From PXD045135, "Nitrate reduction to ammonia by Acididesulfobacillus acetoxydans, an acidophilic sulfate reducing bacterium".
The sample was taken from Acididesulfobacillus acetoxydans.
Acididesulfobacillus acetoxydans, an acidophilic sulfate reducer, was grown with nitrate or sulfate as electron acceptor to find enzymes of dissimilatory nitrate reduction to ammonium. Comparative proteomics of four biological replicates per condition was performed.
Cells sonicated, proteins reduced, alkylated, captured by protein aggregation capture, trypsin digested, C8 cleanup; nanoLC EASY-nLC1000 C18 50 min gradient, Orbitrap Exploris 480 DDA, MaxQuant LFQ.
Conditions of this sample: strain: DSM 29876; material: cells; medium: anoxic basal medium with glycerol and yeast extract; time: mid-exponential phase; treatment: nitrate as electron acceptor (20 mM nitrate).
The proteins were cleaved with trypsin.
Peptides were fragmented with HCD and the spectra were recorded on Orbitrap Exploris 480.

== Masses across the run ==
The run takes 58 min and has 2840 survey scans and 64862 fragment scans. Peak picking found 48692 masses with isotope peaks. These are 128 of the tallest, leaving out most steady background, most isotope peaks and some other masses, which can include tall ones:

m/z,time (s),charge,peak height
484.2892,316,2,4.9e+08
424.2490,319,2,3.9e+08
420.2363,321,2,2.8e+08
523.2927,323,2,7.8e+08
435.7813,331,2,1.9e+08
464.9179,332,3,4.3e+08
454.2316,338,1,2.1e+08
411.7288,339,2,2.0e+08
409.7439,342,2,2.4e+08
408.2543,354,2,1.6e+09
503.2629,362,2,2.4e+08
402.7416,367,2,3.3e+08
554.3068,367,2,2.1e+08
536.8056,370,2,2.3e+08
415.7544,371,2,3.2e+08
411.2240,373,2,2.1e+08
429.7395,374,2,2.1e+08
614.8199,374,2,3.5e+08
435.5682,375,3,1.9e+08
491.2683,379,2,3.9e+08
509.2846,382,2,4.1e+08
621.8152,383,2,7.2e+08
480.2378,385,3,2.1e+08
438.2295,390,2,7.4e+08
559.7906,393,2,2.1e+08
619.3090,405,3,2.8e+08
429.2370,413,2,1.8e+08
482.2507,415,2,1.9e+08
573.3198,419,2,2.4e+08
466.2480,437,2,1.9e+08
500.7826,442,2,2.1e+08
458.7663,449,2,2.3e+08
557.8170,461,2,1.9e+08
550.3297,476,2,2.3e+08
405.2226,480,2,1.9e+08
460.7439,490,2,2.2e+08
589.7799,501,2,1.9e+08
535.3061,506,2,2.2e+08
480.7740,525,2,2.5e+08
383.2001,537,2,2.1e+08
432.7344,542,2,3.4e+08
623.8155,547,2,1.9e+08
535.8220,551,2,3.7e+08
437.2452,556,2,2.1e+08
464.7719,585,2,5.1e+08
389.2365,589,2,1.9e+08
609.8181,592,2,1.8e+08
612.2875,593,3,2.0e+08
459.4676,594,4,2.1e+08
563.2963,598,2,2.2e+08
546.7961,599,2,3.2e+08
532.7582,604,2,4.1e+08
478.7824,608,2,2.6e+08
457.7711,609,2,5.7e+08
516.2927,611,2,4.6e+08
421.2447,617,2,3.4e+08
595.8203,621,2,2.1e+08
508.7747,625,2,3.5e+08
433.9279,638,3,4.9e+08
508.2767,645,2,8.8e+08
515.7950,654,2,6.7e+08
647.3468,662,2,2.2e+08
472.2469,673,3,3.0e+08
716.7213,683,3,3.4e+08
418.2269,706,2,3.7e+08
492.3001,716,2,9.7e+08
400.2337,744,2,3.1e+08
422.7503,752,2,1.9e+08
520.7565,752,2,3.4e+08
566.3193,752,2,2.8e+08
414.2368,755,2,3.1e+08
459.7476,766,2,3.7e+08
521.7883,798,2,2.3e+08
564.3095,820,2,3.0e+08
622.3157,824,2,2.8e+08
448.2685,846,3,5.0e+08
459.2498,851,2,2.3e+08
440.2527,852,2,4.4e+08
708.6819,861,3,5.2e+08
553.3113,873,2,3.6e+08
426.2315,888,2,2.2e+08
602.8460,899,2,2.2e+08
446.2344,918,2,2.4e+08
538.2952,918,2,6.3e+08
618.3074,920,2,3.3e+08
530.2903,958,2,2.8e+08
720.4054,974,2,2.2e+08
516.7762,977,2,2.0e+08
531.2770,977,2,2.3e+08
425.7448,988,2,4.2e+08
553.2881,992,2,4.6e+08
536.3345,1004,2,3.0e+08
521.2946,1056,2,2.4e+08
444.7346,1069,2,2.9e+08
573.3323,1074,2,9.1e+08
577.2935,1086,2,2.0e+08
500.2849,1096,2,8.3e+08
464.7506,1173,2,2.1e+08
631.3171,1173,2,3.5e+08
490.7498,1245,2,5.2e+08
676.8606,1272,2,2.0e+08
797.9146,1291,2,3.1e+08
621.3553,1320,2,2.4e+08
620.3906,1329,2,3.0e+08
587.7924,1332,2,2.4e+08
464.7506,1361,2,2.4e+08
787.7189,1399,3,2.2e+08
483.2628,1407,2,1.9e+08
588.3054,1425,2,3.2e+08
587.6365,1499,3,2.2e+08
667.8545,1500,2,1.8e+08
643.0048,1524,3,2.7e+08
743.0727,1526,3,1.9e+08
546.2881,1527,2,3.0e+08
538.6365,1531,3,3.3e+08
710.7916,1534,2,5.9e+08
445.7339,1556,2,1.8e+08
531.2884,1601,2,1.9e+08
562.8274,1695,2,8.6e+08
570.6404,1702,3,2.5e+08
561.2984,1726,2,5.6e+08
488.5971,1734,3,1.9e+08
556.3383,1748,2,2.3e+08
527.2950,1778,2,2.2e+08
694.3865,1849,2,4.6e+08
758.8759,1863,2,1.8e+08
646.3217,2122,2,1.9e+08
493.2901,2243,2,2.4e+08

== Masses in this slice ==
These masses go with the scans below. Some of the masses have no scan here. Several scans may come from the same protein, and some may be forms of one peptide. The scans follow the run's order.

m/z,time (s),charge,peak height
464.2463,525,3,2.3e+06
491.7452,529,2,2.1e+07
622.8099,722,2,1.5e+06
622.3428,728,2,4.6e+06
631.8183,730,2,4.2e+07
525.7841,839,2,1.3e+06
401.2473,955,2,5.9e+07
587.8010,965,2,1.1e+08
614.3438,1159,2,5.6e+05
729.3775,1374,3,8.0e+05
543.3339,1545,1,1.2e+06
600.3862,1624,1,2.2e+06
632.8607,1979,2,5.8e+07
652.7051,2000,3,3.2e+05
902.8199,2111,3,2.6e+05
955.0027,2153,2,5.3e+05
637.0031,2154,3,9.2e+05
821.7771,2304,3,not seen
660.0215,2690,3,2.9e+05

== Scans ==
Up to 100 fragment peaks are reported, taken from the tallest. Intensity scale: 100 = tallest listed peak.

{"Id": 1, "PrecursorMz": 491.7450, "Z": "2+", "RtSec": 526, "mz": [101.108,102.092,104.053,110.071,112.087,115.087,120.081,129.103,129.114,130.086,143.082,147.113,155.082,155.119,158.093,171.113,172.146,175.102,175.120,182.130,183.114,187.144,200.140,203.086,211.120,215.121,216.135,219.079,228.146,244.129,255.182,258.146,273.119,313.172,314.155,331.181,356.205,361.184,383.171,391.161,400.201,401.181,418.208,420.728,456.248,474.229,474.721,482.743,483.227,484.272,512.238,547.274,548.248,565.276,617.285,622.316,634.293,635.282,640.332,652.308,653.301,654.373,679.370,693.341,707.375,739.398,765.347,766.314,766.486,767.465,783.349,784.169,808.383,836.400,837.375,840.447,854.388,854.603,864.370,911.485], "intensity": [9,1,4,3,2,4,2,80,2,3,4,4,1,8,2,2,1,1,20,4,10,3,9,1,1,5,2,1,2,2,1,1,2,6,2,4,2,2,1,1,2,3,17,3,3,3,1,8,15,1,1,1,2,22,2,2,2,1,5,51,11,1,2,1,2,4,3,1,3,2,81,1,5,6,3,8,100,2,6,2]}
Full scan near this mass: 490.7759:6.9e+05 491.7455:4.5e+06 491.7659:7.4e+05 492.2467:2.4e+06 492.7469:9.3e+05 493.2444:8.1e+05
Proposed peptide: KAMSFGADR (99%)
Protein: Electron transfer flavoprotein small subunit (DEACI_2541, A0A8S0WZA0)
Peak labels: 175.120 y(1), 361.184 y(3), 652.308 y(6), 783.349 y(7), 854.388 y(8), 200.140 b(2), 331.181 b(3), 693.341 b(7), 158.093 y(1)-17, 273.119 y(2)-17, 634.293 y(6)-18, 635.282 y(6)-17, 383.171 y(7)-18^2+, 182.130 b(2)-18, 183.114 b(2)-17, 313.172 b(3)-18, 314.155 b(3)-17, 400.201 b(4)-18, 547.274 b(5)-18, 101.108 a(1), 172.146 a(2), 482.743 precursor-18^2+, 483.227 precursor-17^2+, 203.086 internal-AM, 219.079 internal-MS, 391.161 internal-FGAD, 104.053 imm. M, 112.087 imm. R-17, 120.081 imm. F, 129.114 imm. R

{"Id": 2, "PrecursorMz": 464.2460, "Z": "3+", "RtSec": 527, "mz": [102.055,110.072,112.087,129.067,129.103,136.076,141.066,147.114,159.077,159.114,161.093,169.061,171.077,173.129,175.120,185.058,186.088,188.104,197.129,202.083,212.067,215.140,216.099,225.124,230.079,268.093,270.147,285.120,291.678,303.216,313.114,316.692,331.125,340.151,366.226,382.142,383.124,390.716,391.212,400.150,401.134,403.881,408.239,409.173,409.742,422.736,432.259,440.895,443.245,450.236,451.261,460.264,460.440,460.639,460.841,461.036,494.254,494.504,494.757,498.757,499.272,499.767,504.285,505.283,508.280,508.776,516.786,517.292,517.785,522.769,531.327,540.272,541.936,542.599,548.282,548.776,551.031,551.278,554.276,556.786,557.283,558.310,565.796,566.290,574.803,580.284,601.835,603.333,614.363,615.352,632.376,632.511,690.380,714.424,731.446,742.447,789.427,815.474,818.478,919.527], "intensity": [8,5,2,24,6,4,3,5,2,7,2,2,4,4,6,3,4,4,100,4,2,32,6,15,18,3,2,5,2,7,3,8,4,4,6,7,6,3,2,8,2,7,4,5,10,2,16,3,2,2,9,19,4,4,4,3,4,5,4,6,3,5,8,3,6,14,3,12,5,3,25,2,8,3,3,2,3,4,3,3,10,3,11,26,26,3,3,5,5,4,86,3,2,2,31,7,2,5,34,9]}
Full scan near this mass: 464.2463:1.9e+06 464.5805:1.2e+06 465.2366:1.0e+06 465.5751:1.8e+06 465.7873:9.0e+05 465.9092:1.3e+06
Proposed peptide: EIDNTSVTVERK (99%)
Protein: Electron transfer flavoprotein small subunit (DEACI_2541, A0A8S0WZA0)
Peak labels: 147.114 y(1), 303.216 y(2), 432.259 y(3), 531.327 y(4), 632.376 y(5), 316.692 y(5)^2+, 731.446 y(6), 366.226 y(6)^2+, 818.478 y(7), 409.742 y(7)^2+, 919.527 y(8), 460.264 y(8)^2+, 517.292 y(9)^2+, 574.803 y(10)^2+, 129.103 y(1)-18, 614.363 y(5)-18, 615.352 y(5)-17, 714.424 y(6)-17, 451.261 y(8)-18^2+, 508.280 y(9)-18^2+, 508.776 y(9)-17^2+, 565.796 y(10)-18^2+, 566.290 y(10)-17^2+, 225.124 b(2)-18, 340.151 b(3)-18, 102.055 a(1), 215.140 a(2), 188.104 internal-NT-28, 202.083 internal-DN-28, 216.099 internal-NT, 230.079 internal-DN, 313.114 internal-DNT-18, 331.125 internal-DNT, 112.087 imm. R-17

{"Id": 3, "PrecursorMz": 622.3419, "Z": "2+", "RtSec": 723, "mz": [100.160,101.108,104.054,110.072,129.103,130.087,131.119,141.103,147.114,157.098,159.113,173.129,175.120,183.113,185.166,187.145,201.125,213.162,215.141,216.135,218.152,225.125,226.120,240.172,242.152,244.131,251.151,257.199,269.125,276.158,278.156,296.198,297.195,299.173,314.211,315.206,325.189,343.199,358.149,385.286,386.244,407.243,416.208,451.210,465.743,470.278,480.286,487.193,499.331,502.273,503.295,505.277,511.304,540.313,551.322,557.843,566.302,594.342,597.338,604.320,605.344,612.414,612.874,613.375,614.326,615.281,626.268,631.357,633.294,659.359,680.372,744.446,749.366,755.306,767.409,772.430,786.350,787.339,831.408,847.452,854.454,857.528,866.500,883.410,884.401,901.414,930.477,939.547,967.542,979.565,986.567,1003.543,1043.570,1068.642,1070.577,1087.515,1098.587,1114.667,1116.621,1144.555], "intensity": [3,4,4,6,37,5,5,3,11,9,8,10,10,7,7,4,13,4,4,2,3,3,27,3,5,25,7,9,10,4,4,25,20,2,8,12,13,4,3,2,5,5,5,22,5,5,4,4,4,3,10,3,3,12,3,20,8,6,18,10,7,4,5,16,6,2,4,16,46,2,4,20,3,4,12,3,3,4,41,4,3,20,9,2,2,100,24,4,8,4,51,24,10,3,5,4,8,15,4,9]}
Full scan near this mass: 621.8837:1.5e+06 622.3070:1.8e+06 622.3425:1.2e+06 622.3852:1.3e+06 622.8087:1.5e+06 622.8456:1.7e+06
Proposed peptide: VTIVSM(ox)GPPQAK (98%)
Protein: Electron transfer flavoprotein small subunit (DEACI_2541, A0A8S0WZA0)
Peak labels: 147.114 y(1), 218.152 y(2), 540.313 y(5), 597.338 y(6), 299.173 y(6)^2+, 831.408 y(8), 416.208 y(8)^2+, 930.477 y(9), 465.743 y(9)^2+, 1043.570 y(10), 201.125 b(2), 314.211 b(3), 129.103 y(1)-18, 130.087 y(1)-17, 767.409 y(8)-64, 979.565 y(10)-64, 183.113 b(2)-18, 296.198 b(3)-18, 173.129 a(2), 101.108 imm. K, 104.054 imm. M
Probably co-isolated: KKELLQSLQR (2+), giving 175.120 y(1), 257.199 b(2), 386.244 b(3), 499.331 b(4), 503.295 y(4), 612.414 b(5), 631.357 y(5), 744.446 y(6), 857.528 y(7), 986.567 y(8), 1068.642 b(9), 1114.667 y(9)

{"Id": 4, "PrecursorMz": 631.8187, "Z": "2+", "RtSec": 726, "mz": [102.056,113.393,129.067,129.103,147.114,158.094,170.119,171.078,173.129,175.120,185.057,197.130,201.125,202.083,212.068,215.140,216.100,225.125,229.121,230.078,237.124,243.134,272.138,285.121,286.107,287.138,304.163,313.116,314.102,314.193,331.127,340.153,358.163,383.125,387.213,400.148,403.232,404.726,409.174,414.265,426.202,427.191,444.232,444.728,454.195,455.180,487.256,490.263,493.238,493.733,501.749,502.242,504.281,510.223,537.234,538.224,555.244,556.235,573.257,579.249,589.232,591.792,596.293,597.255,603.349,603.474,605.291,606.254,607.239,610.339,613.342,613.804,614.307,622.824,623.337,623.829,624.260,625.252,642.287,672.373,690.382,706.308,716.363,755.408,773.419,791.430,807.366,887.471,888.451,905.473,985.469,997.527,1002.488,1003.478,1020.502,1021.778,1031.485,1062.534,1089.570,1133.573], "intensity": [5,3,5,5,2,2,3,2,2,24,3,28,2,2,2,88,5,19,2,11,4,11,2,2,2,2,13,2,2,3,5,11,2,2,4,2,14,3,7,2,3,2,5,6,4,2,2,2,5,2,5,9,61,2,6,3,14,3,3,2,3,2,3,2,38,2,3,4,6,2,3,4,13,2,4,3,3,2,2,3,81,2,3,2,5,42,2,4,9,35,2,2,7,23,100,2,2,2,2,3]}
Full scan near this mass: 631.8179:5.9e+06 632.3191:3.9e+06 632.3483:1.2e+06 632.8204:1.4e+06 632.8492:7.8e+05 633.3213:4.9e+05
Against scan 2, this peptide measures about 128.09 Da lighter. Moved by the same mass: scan 2's y(2) to 175.120 (y(1) here), y(3) to 304.163 (y(2) here), y(4) to 403.232 (y(3) here), y(5) to 504.281 (y(4) here), y(6) to 603.349 (y(5) here).
Proposed peptide: EIDNTSVTVER (99%)
Protein: Electron transfer flavoprotein small subunit (DEACI_2541, A0A8S0WZA0)
Peak labels: 175.120 y(1), 304.163 y(2), 403.232 y(3), 504.281 y(4), 603.349 y(5), 690.382 y(6), 791.430 y(7), 905.473 y(8), 1020.502 y(9), 243.134 b(2), 358.163 b(3), 573.257 b(5), 158.094 y(1)-17, 287.138 y(2)-17, 487.256 y(4)-17, 672.373 y(6)-18, 773.419 y(7)-18, 387.213 y(7)-18^2+, 887.471 y(8)-18, 888.451 y(8)-17, 444.232 y(8)-18^2+, 444.728 y(8)-17^2+, 1002.488 y(9)-18, 1003.478 y(9)-17, 501.749 y(9)-18^2+, 502.242 y(9)-17^2+, 225.125 b(2)-18, 340.153 b(3)-18, 454.195 b(4)-18, 455.180 b(4)-17, 555.244 b(5)-18, 102.056 a(1), 215.140 a(2), 173.129 internal-VT-28, 201.125 internal-VT, 202.083 internal-DN-28, 216.100 internal-NT, 229.121 internal-ID, 230.078 internal-DN, 313.116 internal-DNT-18, 331.127 internal-DNT

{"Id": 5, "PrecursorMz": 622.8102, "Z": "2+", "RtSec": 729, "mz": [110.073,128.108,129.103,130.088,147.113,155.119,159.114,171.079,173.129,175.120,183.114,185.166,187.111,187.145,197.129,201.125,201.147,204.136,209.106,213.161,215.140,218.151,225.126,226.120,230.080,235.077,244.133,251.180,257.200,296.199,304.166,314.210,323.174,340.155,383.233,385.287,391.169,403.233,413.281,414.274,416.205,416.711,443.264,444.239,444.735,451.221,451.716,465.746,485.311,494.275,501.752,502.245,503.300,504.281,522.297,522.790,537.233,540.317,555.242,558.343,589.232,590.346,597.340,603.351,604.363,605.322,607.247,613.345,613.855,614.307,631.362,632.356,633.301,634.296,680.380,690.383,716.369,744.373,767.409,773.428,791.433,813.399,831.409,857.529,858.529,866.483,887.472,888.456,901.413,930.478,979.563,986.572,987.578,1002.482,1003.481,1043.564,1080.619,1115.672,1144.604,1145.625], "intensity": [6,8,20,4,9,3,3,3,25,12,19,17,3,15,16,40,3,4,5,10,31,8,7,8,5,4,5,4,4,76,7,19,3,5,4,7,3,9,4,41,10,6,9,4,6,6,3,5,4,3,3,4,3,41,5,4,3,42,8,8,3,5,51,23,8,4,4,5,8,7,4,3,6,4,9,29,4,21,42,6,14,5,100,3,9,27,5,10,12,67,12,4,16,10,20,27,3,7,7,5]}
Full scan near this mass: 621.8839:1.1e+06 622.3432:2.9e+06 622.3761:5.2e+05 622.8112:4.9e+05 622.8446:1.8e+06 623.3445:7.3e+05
Relative to scan 4, this peptide measures about 18.02 Da lighter. Recurring here: that scan's y(1), y(2), y(3), y(4), y(5), y(6) and y(7). Shifted by that mass: scan 4's b(3) to 340.155, b(5) to 555.242, y(9) to 1002.482.
Proposed peptide: EID(-h2o)NTSVTVER (65%); or E(-h2o)IDNTSVTVER (20%)
Protein: Electron transfer flavoprotein small subunit (DEACI_2541, A0A8S0WZA0)
Peak labels, assuming the first: 175.120 y(1), 304.166 y(2), 403.233 y(3), 504.281 y(4), 603.351 y(5), 690.383 y(6), 791.433 y(7), 1002.482 y(9), 501.752 y(9)^2+, 340.155 b(3), 555.242 b(5), 773.428 y(7)-18, 887.472 y(8)-18, 888.456 y(8)-17, 444.239 y(8)-18^2+, 225.126 b(2)-18, 537.233 b(5)-18, 215.140 a(2), 614.307 precursor-17^2+

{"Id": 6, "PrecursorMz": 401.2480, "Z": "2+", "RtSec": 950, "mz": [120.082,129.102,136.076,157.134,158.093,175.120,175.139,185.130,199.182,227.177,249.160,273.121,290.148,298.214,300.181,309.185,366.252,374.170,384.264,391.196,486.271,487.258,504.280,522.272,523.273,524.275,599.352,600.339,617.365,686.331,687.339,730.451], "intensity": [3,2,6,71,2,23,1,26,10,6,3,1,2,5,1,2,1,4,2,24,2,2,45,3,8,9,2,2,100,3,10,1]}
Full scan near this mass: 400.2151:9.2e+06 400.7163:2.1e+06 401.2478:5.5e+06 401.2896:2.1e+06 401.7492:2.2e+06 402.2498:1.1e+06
Proposed peptide: AILLTDR (99%)
Protein: Electron transfer flavoprotein small subunit (DEACI_2541, A0A8S0WZA0)
Peak labels: 175.120 y(1), 290.148 y(2), 391.196 y(3), 504.280 y(4), 617.365 y(5), 309.185 y(5)^2+, 730.451 y(6), 185.130 b(2), 298.214 b(3), 158.093 y(1)-17, 273.121 y(2)-17, 374.170 y(3)-17, 486.271 y(4)-18, 487.258 y(4)-17, 599.352 y(5)-18, 600.339 y(5)-17, 300.181 y(5)-18^2+, 157.134 a(2), 199.182 internal-IL-28, 227.177 internal-IL

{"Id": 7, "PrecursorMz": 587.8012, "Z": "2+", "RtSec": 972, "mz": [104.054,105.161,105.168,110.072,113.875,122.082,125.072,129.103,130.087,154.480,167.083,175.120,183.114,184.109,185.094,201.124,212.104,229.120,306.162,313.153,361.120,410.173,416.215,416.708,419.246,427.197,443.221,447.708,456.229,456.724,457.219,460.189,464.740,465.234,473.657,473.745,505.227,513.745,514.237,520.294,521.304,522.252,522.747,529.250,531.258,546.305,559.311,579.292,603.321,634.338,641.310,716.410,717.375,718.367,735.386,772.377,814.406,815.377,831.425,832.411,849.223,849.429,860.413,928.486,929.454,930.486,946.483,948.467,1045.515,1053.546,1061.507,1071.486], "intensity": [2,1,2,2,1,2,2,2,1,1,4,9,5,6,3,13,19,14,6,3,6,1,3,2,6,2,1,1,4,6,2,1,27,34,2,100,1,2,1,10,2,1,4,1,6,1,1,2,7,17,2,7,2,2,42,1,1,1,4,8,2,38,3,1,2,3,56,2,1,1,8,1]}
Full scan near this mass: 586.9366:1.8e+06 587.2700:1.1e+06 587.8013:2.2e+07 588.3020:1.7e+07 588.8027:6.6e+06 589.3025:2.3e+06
Proposed peptide: IDPNTNTLMR (99%)
Protein: Electron transfer flavoprotein small subunit (DEACI_2541, A0A8S0WZA0)
Peak labels: 175.120 y(1), 306.162 y(2), 419.246 y(3), 520.294 y(4), 634.338 y(5), 735.386 y(6), 849.429 y(7), 946.483 y(8), 473.745 y(8)^2+, 1061.507 y(9), 531.258 y(9)^2+, 229.120 b(2), 717.375 y(6)-18, 831.425 y(7)-18, 416.215 y(7)-18^2+, 416.708 y(7)-17^2+, 929.454 y(8)-17, 464.740 y(8)-18^2+, 465.234 y(8)-17^2+, 522.252 y(9)-18^2+, 522.747 y(9)-17^2+, 201.124 a(2), 579.292 precursor-17^2+, 184.109 internal-PN-28, 212.104 internal-PN, 313.153 internal-PNT, 427.197 internal-PNTN, 104.054 imm. M

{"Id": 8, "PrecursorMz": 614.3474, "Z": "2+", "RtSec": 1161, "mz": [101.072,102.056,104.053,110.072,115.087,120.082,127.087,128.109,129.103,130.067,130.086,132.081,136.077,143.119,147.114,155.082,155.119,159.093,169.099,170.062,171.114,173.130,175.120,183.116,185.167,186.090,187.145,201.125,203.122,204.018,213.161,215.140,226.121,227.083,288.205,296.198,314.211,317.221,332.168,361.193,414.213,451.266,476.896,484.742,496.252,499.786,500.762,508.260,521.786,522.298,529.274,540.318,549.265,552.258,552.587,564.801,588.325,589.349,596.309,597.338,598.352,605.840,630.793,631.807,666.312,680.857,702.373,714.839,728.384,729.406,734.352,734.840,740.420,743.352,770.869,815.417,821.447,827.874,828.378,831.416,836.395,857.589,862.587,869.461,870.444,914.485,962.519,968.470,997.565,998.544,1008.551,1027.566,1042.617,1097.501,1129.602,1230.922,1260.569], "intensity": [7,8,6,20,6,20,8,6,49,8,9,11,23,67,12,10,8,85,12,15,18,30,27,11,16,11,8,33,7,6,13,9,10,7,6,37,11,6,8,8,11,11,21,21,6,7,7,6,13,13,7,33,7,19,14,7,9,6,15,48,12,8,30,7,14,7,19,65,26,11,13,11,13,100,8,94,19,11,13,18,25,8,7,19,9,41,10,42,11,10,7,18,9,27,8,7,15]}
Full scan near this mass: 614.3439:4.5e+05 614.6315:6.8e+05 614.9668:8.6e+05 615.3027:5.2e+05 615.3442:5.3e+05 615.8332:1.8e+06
Against scan 3, the neutral mass is about 15.99 Da lighter. The peaks in common include that scan's b(2), b(3), y(1), y(5) and y(6). Moved by the same mass: that scan's y(8) to 815.417, y(9) to 914.485, y(10) to 1027.566.
Proposed peptide: VTIVSMGPPQAK (99%)
Protein: Electron transfer flavoprotein small subunit (DEACI_2541, A0A8S0WZA0)
Peak labels: 147.114 y(1), 540.318 y(5), 597.338 y(6), 728.384 y(7), 815.417 y(8), 914.485 y(9), 1027.566 y(10), 201.125 b(2), 314.211 b(3), 129.103 y(1)-18, 130.086 y(1)-17, 183.116 b(2)-18, 296.198 b(3)-18, 173.130 a(2), 605.840 precursor-17^2+, 101.072 imm. Q, 104.053 imm. M

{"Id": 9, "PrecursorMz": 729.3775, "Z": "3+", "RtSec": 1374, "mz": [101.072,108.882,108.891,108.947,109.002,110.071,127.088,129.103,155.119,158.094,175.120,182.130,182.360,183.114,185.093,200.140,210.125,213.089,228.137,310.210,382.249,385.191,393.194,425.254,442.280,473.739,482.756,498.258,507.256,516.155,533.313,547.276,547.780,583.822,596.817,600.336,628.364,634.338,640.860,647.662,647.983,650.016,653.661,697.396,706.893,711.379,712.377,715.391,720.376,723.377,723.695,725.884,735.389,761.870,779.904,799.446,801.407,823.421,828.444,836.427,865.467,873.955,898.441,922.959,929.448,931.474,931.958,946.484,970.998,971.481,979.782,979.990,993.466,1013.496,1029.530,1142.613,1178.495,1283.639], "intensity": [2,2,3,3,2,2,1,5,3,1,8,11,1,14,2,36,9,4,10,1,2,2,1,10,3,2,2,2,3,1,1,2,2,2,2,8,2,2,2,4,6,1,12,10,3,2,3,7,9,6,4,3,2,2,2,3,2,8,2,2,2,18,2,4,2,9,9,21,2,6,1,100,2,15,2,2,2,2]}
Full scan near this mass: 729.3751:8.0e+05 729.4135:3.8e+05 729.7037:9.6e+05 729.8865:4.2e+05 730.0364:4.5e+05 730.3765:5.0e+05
Against scan 7, this peptide measures about 1011.52 Da heavier. Shared peaks include that scan's y(1), y(5), y(6), y(8) and y(8)^2+.
Proposed peptide: QVPDTSEVRIDPNTNTLMR (90%)
Protein: Electron transfer flavoprotein small subunit (DEACI_2541, A0A8S0WZA0)
Peak labels: 175.120 y(1), 210.125 y(3)^2+, 634.338 y(5), 735.389 y(6), 946.484 y(8), 473.739 y(8)^2+, 715.391 y(12)^2+, 779.904 y(13)^2+, 823.421 y(14)^2+, 873.955 y(15)^2+, 931.474 y(16)^2+, 979.990 y(17)^2+, 653.661 y(17)^3+, 1029.530 y(18)^2+, 228.137 b(2), 158.094 y(1)-17, 929.448 y(8)-17, 922.959 y(16)-17^2+, 970.998 y(17)-18^2+, 971.481 y(17)-17^2+, 931.958 b(17)-18^2+, 101.072 a(1), 200.140 a(2), 723.377 precursor-18^3+, 723.695 precursor-17^3+, 185.093 internal-PD-28, 213.089 internal-PD

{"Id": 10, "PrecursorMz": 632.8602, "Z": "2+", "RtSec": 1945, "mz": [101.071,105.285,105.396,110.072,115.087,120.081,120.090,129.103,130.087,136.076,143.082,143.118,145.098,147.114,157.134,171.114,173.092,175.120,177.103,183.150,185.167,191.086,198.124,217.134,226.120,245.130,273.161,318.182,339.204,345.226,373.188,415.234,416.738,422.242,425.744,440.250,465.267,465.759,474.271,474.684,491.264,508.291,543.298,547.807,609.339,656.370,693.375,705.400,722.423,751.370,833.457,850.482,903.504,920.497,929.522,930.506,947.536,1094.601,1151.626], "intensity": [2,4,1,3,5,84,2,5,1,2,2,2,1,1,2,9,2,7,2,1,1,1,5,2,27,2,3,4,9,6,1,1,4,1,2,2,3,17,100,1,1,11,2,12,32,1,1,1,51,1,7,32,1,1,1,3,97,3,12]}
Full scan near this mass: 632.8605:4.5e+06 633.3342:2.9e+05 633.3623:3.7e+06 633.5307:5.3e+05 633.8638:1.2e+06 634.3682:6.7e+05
Proposed peptide: LGFPQLTYGIR (99%)
Protein: Electron transfer flavoprotein small subunit (DEACI_2541, A0A8S0WZA0)
Peak labels: 175.120 y(1), 345.226 y(3), 508.291 y(4), 609.339 y(5), 722.423 y(6), 850.482 y(7), 425.744 y(7)^2+, 947.536 y(8), 474.271 y(8)^2+, 1094.601 y(9), 547.807 y(9)^2+, 1151.626 y(10), 171.114 b(2), 318.182 b(3), 415.234 b(4), 543.298 b(5), 920.497 b(8), 491.264 y(4)-17, 705.400 y(6)-17, 833.457 y(7)-17, 416.738 y(7)-18^2+, 929.522 y(8)-18, 930.506 y(8)-17, 465.267 y(8)-18^2+, 465.759 y(8)-17^2+, 143.118 a(2), 198.124 internal-PQ-28, 217.134 internal-FP-28, 226.120 internal-PQ, 245.130 internal-FP, 339.204 internal-PQL, 373.188 internal-FPQ, 440.250 internal-PQLT, 101.071 imm. Q, 120.081 imm. F, 136.076 imm. Y

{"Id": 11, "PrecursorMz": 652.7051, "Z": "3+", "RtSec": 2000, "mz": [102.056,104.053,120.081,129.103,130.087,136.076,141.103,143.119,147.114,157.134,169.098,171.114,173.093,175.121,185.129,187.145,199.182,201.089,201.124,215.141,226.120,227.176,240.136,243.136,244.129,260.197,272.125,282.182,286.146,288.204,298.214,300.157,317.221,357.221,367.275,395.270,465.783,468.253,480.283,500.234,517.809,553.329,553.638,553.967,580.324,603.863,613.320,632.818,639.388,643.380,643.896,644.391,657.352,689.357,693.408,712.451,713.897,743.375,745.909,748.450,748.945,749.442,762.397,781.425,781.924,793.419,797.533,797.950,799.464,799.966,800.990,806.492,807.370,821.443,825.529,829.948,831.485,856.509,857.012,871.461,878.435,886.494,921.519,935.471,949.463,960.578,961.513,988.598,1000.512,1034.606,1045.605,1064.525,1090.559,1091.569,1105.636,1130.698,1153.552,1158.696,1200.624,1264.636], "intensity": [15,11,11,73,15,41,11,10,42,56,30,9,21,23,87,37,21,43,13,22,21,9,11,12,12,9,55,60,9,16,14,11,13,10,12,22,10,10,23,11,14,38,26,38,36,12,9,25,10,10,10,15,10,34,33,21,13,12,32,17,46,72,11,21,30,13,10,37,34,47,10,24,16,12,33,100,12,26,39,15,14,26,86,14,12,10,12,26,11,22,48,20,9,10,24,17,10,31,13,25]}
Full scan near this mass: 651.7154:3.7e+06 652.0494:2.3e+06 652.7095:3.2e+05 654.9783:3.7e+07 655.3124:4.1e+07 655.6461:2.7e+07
Proposed peptide: ALLPALITVEKEM(ox)NELR (99%)
Protein: Electron transfer flavoprotein small subunit (DEACI_2541, A0A8S0WZA0)
Peak labels: 175.121 y(1), 288.204 y(2), 807.370 y(6), 935.471 y(7), 1064.525 y(8), 1264.636 y(10), 632.818 y(10)^2+, 689.357 y(11)^2+, 745.909 y(12)^2+, 781.425 y(13)^2+, 829.948 y(14)^2+, 553.638 y(14)^3+, 886.494 y(15)^2+, 185.129 b(2), 298.214 b(3), 395.270 b(4), 743.375 y(6)-64, 1000.512 y(8)-64, 797.950 y(14)-64^2+, 821.443 y(14)-17^2+, 157.134 a(2), 367.275 a(4), 282.182 internal-LPA, 102.056 imm. E, 104.053 imm. M, 781.924 y(13)^2+ M+1
Probably co-isolated: SLRELLIYGLK (2+), giving 147.114 y(1), 201.124 b(2), 317.221 y(3), 480.283 y(4), 825.529 b(7), 988.598 b(8), 1158.696 b(10)

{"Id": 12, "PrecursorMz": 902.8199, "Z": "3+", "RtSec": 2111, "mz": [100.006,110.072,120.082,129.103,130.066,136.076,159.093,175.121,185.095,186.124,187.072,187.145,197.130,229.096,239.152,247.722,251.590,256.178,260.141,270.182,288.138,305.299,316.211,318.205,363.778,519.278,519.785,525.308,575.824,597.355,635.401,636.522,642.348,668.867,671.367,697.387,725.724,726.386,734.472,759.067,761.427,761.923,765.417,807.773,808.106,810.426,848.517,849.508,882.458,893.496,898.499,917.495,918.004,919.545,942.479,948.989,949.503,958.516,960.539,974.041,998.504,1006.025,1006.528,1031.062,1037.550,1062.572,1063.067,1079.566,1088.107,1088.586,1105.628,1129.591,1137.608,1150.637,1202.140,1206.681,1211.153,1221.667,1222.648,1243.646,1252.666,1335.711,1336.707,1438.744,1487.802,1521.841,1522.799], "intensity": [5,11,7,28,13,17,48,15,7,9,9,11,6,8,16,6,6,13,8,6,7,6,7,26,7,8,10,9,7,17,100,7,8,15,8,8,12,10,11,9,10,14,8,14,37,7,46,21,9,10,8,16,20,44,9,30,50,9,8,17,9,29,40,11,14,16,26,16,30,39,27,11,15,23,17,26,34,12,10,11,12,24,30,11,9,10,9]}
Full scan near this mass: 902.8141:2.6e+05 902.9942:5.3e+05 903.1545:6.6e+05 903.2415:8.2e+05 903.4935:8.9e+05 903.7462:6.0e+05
Proposed peptide: EGVPSIINPYDAHALEEAIRLRDK (90%)
Protein: Electron transfer flavoprotein small subunit (DEACI_2541, A0A8S0WZA0)
Peak labels: 1521.841 y(13), 761.427 y(13)^2+, 948.989 y(16)^2+, 1006.025 y(17)^2+, 1062.572 y(18)^2+, 1211.153 y(21)^2+, 807.773 y(21)^3+, 187.072 b(2), 810.426 b(8), 129.103 y(1)-18, 1202.140 y(21)-18^2+, 1079.566 b(20)-18^2+, 110.072 imm. H, 136.076 imm. Y, 761.923 y(13)^2+ M+1, 808.106 y(21)^3+ M+1, 1006.528 y(17)^2+ M+1, 1063.067 y(18)^2+ M+1
Probably co-isolated: VRPPFPAQSGLWGKPTNINNVETWANVPHILR (4+), giving 175.121 y(1), 256.178 b(2), 597.355 b(5), 635.401 y(5), 734.472 y(6), 893.496 b(8), 919.545 y(8), 1037.550 b(10), 1105.628 y(9), 1150.637 b(11), 1206.681 y(10), 1335.711 y(11)

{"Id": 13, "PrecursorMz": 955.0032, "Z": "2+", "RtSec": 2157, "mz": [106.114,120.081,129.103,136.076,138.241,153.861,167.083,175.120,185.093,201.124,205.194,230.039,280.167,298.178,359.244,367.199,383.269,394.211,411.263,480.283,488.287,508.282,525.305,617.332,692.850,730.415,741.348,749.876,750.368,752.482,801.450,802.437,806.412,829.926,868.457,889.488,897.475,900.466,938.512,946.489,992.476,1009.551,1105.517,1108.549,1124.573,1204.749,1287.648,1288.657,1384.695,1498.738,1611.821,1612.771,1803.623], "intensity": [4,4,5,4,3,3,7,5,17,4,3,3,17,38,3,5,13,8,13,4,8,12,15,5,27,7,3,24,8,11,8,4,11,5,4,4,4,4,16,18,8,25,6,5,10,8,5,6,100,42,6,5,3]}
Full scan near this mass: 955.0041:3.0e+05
Proposed peptide: PSIINPYDAHALEEAIR (99%)
Protein: Electron transfer flavoprotein small subunit (DEACI_2541, A0A8S0WZA0)
Peak labels: 175.120 y(1), 359.244 y(3), 488.287 y(4), 617.332 y(5), 730.415 y(6), 801.450 y(7), 938.512 y(8), 1009.551 y(9), 1124.573 y(10), 1287.648 y(11), 1384.695 y(12), 692.850 y(12)^2+, 1498.738 y(13), 749.876 y(13)^2+, 1611.821 y(14), 806.412 y(14)^2+, 185.093 b(2), 298.178 b(3), 411.263 b(4), 525.305 b(5), 1108.549 b(10), 897.475 y(16)-18^2+, 167.083 b(2)-18, 280.167 b(3)-18, 508.282 b(5)-17, 383.269 a(4), 946.489 precursor-17^2+, 201.124 internal-SI, 136.076 imm. Y, 1288.657 y(11) M+1

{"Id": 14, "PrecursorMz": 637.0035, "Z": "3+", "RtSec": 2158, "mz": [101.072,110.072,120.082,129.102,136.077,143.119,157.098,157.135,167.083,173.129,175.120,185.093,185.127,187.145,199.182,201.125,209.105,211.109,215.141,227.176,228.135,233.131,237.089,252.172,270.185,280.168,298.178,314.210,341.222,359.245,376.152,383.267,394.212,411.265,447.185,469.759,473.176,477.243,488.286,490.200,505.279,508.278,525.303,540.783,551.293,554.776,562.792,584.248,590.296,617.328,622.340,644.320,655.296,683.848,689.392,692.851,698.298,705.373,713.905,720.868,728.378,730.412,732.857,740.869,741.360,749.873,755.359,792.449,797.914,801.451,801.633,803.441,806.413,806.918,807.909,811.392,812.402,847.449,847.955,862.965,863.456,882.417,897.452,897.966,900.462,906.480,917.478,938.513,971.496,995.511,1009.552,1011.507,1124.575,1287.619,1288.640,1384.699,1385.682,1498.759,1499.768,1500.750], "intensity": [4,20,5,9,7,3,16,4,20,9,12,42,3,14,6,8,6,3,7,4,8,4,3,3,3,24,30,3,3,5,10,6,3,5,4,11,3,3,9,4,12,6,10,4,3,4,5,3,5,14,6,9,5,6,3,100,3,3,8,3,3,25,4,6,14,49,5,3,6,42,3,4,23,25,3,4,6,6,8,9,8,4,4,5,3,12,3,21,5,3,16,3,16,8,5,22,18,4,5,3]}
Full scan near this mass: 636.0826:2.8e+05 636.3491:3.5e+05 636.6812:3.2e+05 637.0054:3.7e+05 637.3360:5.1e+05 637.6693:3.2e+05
Same neutral mass as scan 13, in a different charge state and at about the same time. The peaks in common include scan 13's y(8), y(9), y(10), y(12), y(12)^2+, y(13), y(13)^2+ and y(14)^2+.
Proposed peptide: PSIINPYDAHALEEAIR (99%)
Protein: Electron transfer flavoprotein small subunit (DEACI_2541, A0A8S0WZA0)
Peak labels: 175.120 y(1), 359.245 y(3), 488.286 y(4), 617.328 y(5), 730.412 y(6), 801.451 y(7), 938.513 y(8), 469.759 y(8)^2+, 1009.552 y(9), 505.279 y(9)^2+, 1124.575 y(10), 562.792 y(10)^2+, 644.320 y(11)^2+, 1384.699 y(12), 692.851 y(12)^2+, 1498.759 y(13), 749.873 y(13)^2+, 806.413 y(14)^2+, 862.965 y(15)^2+, 906.480 y(16)^2+, 185.093 b(2), 298.178 b(3), 411.265 b(4), 525.303 b(5), 900.462 b(8), 971.496 b(9), 554.776 b(10)^2+, 590.296 b(11)^2+, 811.392 b(15)^2+, 683.848 y(12)-18^2+, 740.869 y(13)-18^2+, 741.360 y(13)-17^2+, 797.914 y(14)-17^2+, 897.966 y(16)-17^2+, 167.083 b(2)-18, 280.168 b(3)-18, 508.278 b(5)-17, 157.098 a(2), 270.185 a(3), 383.267 a(4), 173.129 internal-SI-28, 199.182 internal-II-28, 201.125 internal-SI, 209.105 internal-AH, 227.176 internal-II, 228.135 internal-IN, 314.210 internal-SII, 341.222 internal-IIN, 376.152 internal-PYD, 490.200 internal-NPYD, 584.248 internal-PYDAH, 110.072 imm. H, 136.077 imm. Y, 806.918 y(14)^2+ M+1, 1499.768 y(13) M+1

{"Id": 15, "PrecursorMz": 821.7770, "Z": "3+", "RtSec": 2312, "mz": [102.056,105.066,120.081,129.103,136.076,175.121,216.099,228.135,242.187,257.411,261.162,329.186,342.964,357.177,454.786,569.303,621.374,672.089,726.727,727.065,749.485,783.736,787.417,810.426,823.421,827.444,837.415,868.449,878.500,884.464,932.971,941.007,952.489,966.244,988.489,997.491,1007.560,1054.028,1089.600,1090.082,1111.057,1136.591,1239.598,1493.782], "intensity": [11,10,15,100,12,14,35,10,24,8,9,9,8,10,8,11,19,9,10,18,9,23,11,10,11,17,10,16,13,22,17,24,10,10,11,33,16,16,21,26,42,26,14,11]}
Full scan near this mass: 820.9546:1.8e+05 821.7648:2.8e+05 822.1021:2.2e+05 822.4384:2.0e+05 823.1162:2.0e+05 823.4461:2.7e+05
Relative to scan 12, this peptide measures about 243.13 Da lighter. Recurring here: that scan's b(8). Shifted by that mass, divided by the ion's charge: scan 12's y(17)^2+ to 884.464 (y(15)^2+ here), y(18)^2+ to 941.007 (y(16)^2+ here), y(21)^2+ to 1089.600 (y(19)^2+ here), y(21)^3+ to 726.727 (y(19)^3+ here).
Proposed peptide: EGVPSIINPYDAHALEEAIRLR (60%)
Protein: Electron transfer flavoprotein small subunit (DEACI_2541, A0A8S0WZA0), if the peptide is right
Peak labels: 175.121 y(1), 827.444 y(14)^2+, 884.464 y(15)^2+, 941.007 y(16)^2+, 1089.600 y(19)^2+, 726.727 y(19)^3+, 810.426 b(8), 1239.598 b(12)-17, 1136.591 b(21)-17^2+, 102.056 a(1), 136.076 imm. Y, 727.065 y(19)^3+ M+1

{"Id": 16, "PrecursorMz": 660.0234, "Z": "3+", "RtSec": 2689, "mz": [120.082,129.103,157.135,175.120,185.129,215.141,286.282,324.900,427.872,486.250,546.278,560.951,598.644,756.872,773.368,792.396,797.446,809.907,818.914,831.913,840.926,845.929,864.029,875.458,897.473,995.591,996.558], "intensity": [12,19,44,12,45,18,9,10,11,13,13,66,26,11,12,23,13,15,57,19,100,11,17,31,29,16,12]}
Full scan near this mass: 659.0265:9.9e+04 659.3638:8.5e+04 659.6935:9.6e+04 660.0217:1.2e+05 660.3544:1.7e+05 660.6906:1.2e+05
Proposed peptide: ALLPALITVEKEMNELR, carrying a potassium ion in place of a proton (+37.956 Da) at an undetermined site (40%)
Protein: Electron transfer flavoprotein small subunit (DEACI_2541, A0A8S0WZA0), if the peptide is right
Peak labels: 175.120 y(1), 756.872 y(12)^2+, 792.396 y(13)^2+, 840.926 y(14)^2+, 560.951 y(14)^3+, 897.473 y(15)^2+, 598.644 y(15)^3+, 185.129 b(2), 845.929 b(15)^2+, 773.368 y(6)-18, 831.913 y(14)-18^2+, 157.135 a(2), 215.141 internal-IT

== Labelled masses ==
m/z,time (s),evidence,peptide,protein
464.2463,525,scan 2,EIDNTSVTVERK,Electron transfer flavoprotein small subunit (A0A8S0WZA0)
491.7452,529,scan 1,KAMSFGADR,Electron transfer flavoprotein small subunit (A0A8S0WZA0)
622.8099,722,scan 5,EID(-h2o)NTSVTVER (site uncertain),Electron transfer flavoprotein small subunit (A0A8S0WZA0)
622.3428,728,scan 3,VTIVSM(ox)GPPQAK,Electron transfer flavoprotein small subunit (A0A8S0WZA0)
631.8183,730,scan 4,EIDNTSVTVER,Electron transfer flavoprotein small subunit (A0A8S0WZA0)
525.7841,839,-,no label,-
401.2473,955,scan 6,AILLTDR,Electron transfer flavoprotein small subunit (A0A8S0WZA0)
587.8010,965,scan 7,IDPNTNTLMR,Electron transfer flavoprotein small subunit (A0A8S0WZA0)
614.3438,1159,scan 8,VTIVSMGPPQAK,Electron transfer flavoprotein small subunit (A0A8S0WZA0)
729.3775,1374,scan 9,QVPDTSEVRIDPNTNTLMR,Electron transfer flavoprotein small subunit (A0A8S0WZA0)
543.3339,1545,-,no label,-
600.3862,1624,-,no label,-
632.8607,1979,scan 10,LGFPQLTYGIR,Electron transfer flavoprotein small subunit (A0A8S0WZA0)
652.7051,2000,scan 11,ALLPALITVEKEM(ox)NELR,Electron transfer flavoprotein small subunit (A0A8S0WZA0)
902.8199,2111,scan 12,EGVPSIINPYDAHALEEAIRLRDK,Electron transfer flavoprotein small subunit (A0A8S0WZA0)
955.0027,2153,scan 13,PSIINPYDAHALEEAIR,Electron transfer flavoprotein small subunit (A0A8S0WZA0)
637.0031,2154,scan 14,PSIINPYDAHALEEAIR,Electron transfer flavoprotein small subunit (A0A8S0WZA0)
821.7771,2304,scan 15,EGVPSIINPYDAHALEEAIRLR (uncertain),"Electron transfer flavoprotein small subunit (A0A8S0WZA0), if the peptide is right"
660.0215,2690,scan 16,ALLPALITVEKEMNELR with a potassium ion in place of a proton (+37.956 Da); the site is not settled (only a guess),"Electron transfer flavoprotein small subunit (A0A8S0WZA0), if the peptide is right"

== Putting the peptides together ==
- Scans 1, 2, 3, 4, 5, 6, 7, 8, 9, 10, 11, 12, 13 and 14: 11 peptides of Electron transfer flavoprotein small subunit (DEACI_2541, A0A8S0WZA0). These scans cover residues 9-51, 56-67, 72-87, 139-149, 152-163 and 173-189 of its 277 residues. Scans 15 and 16 may belong here too.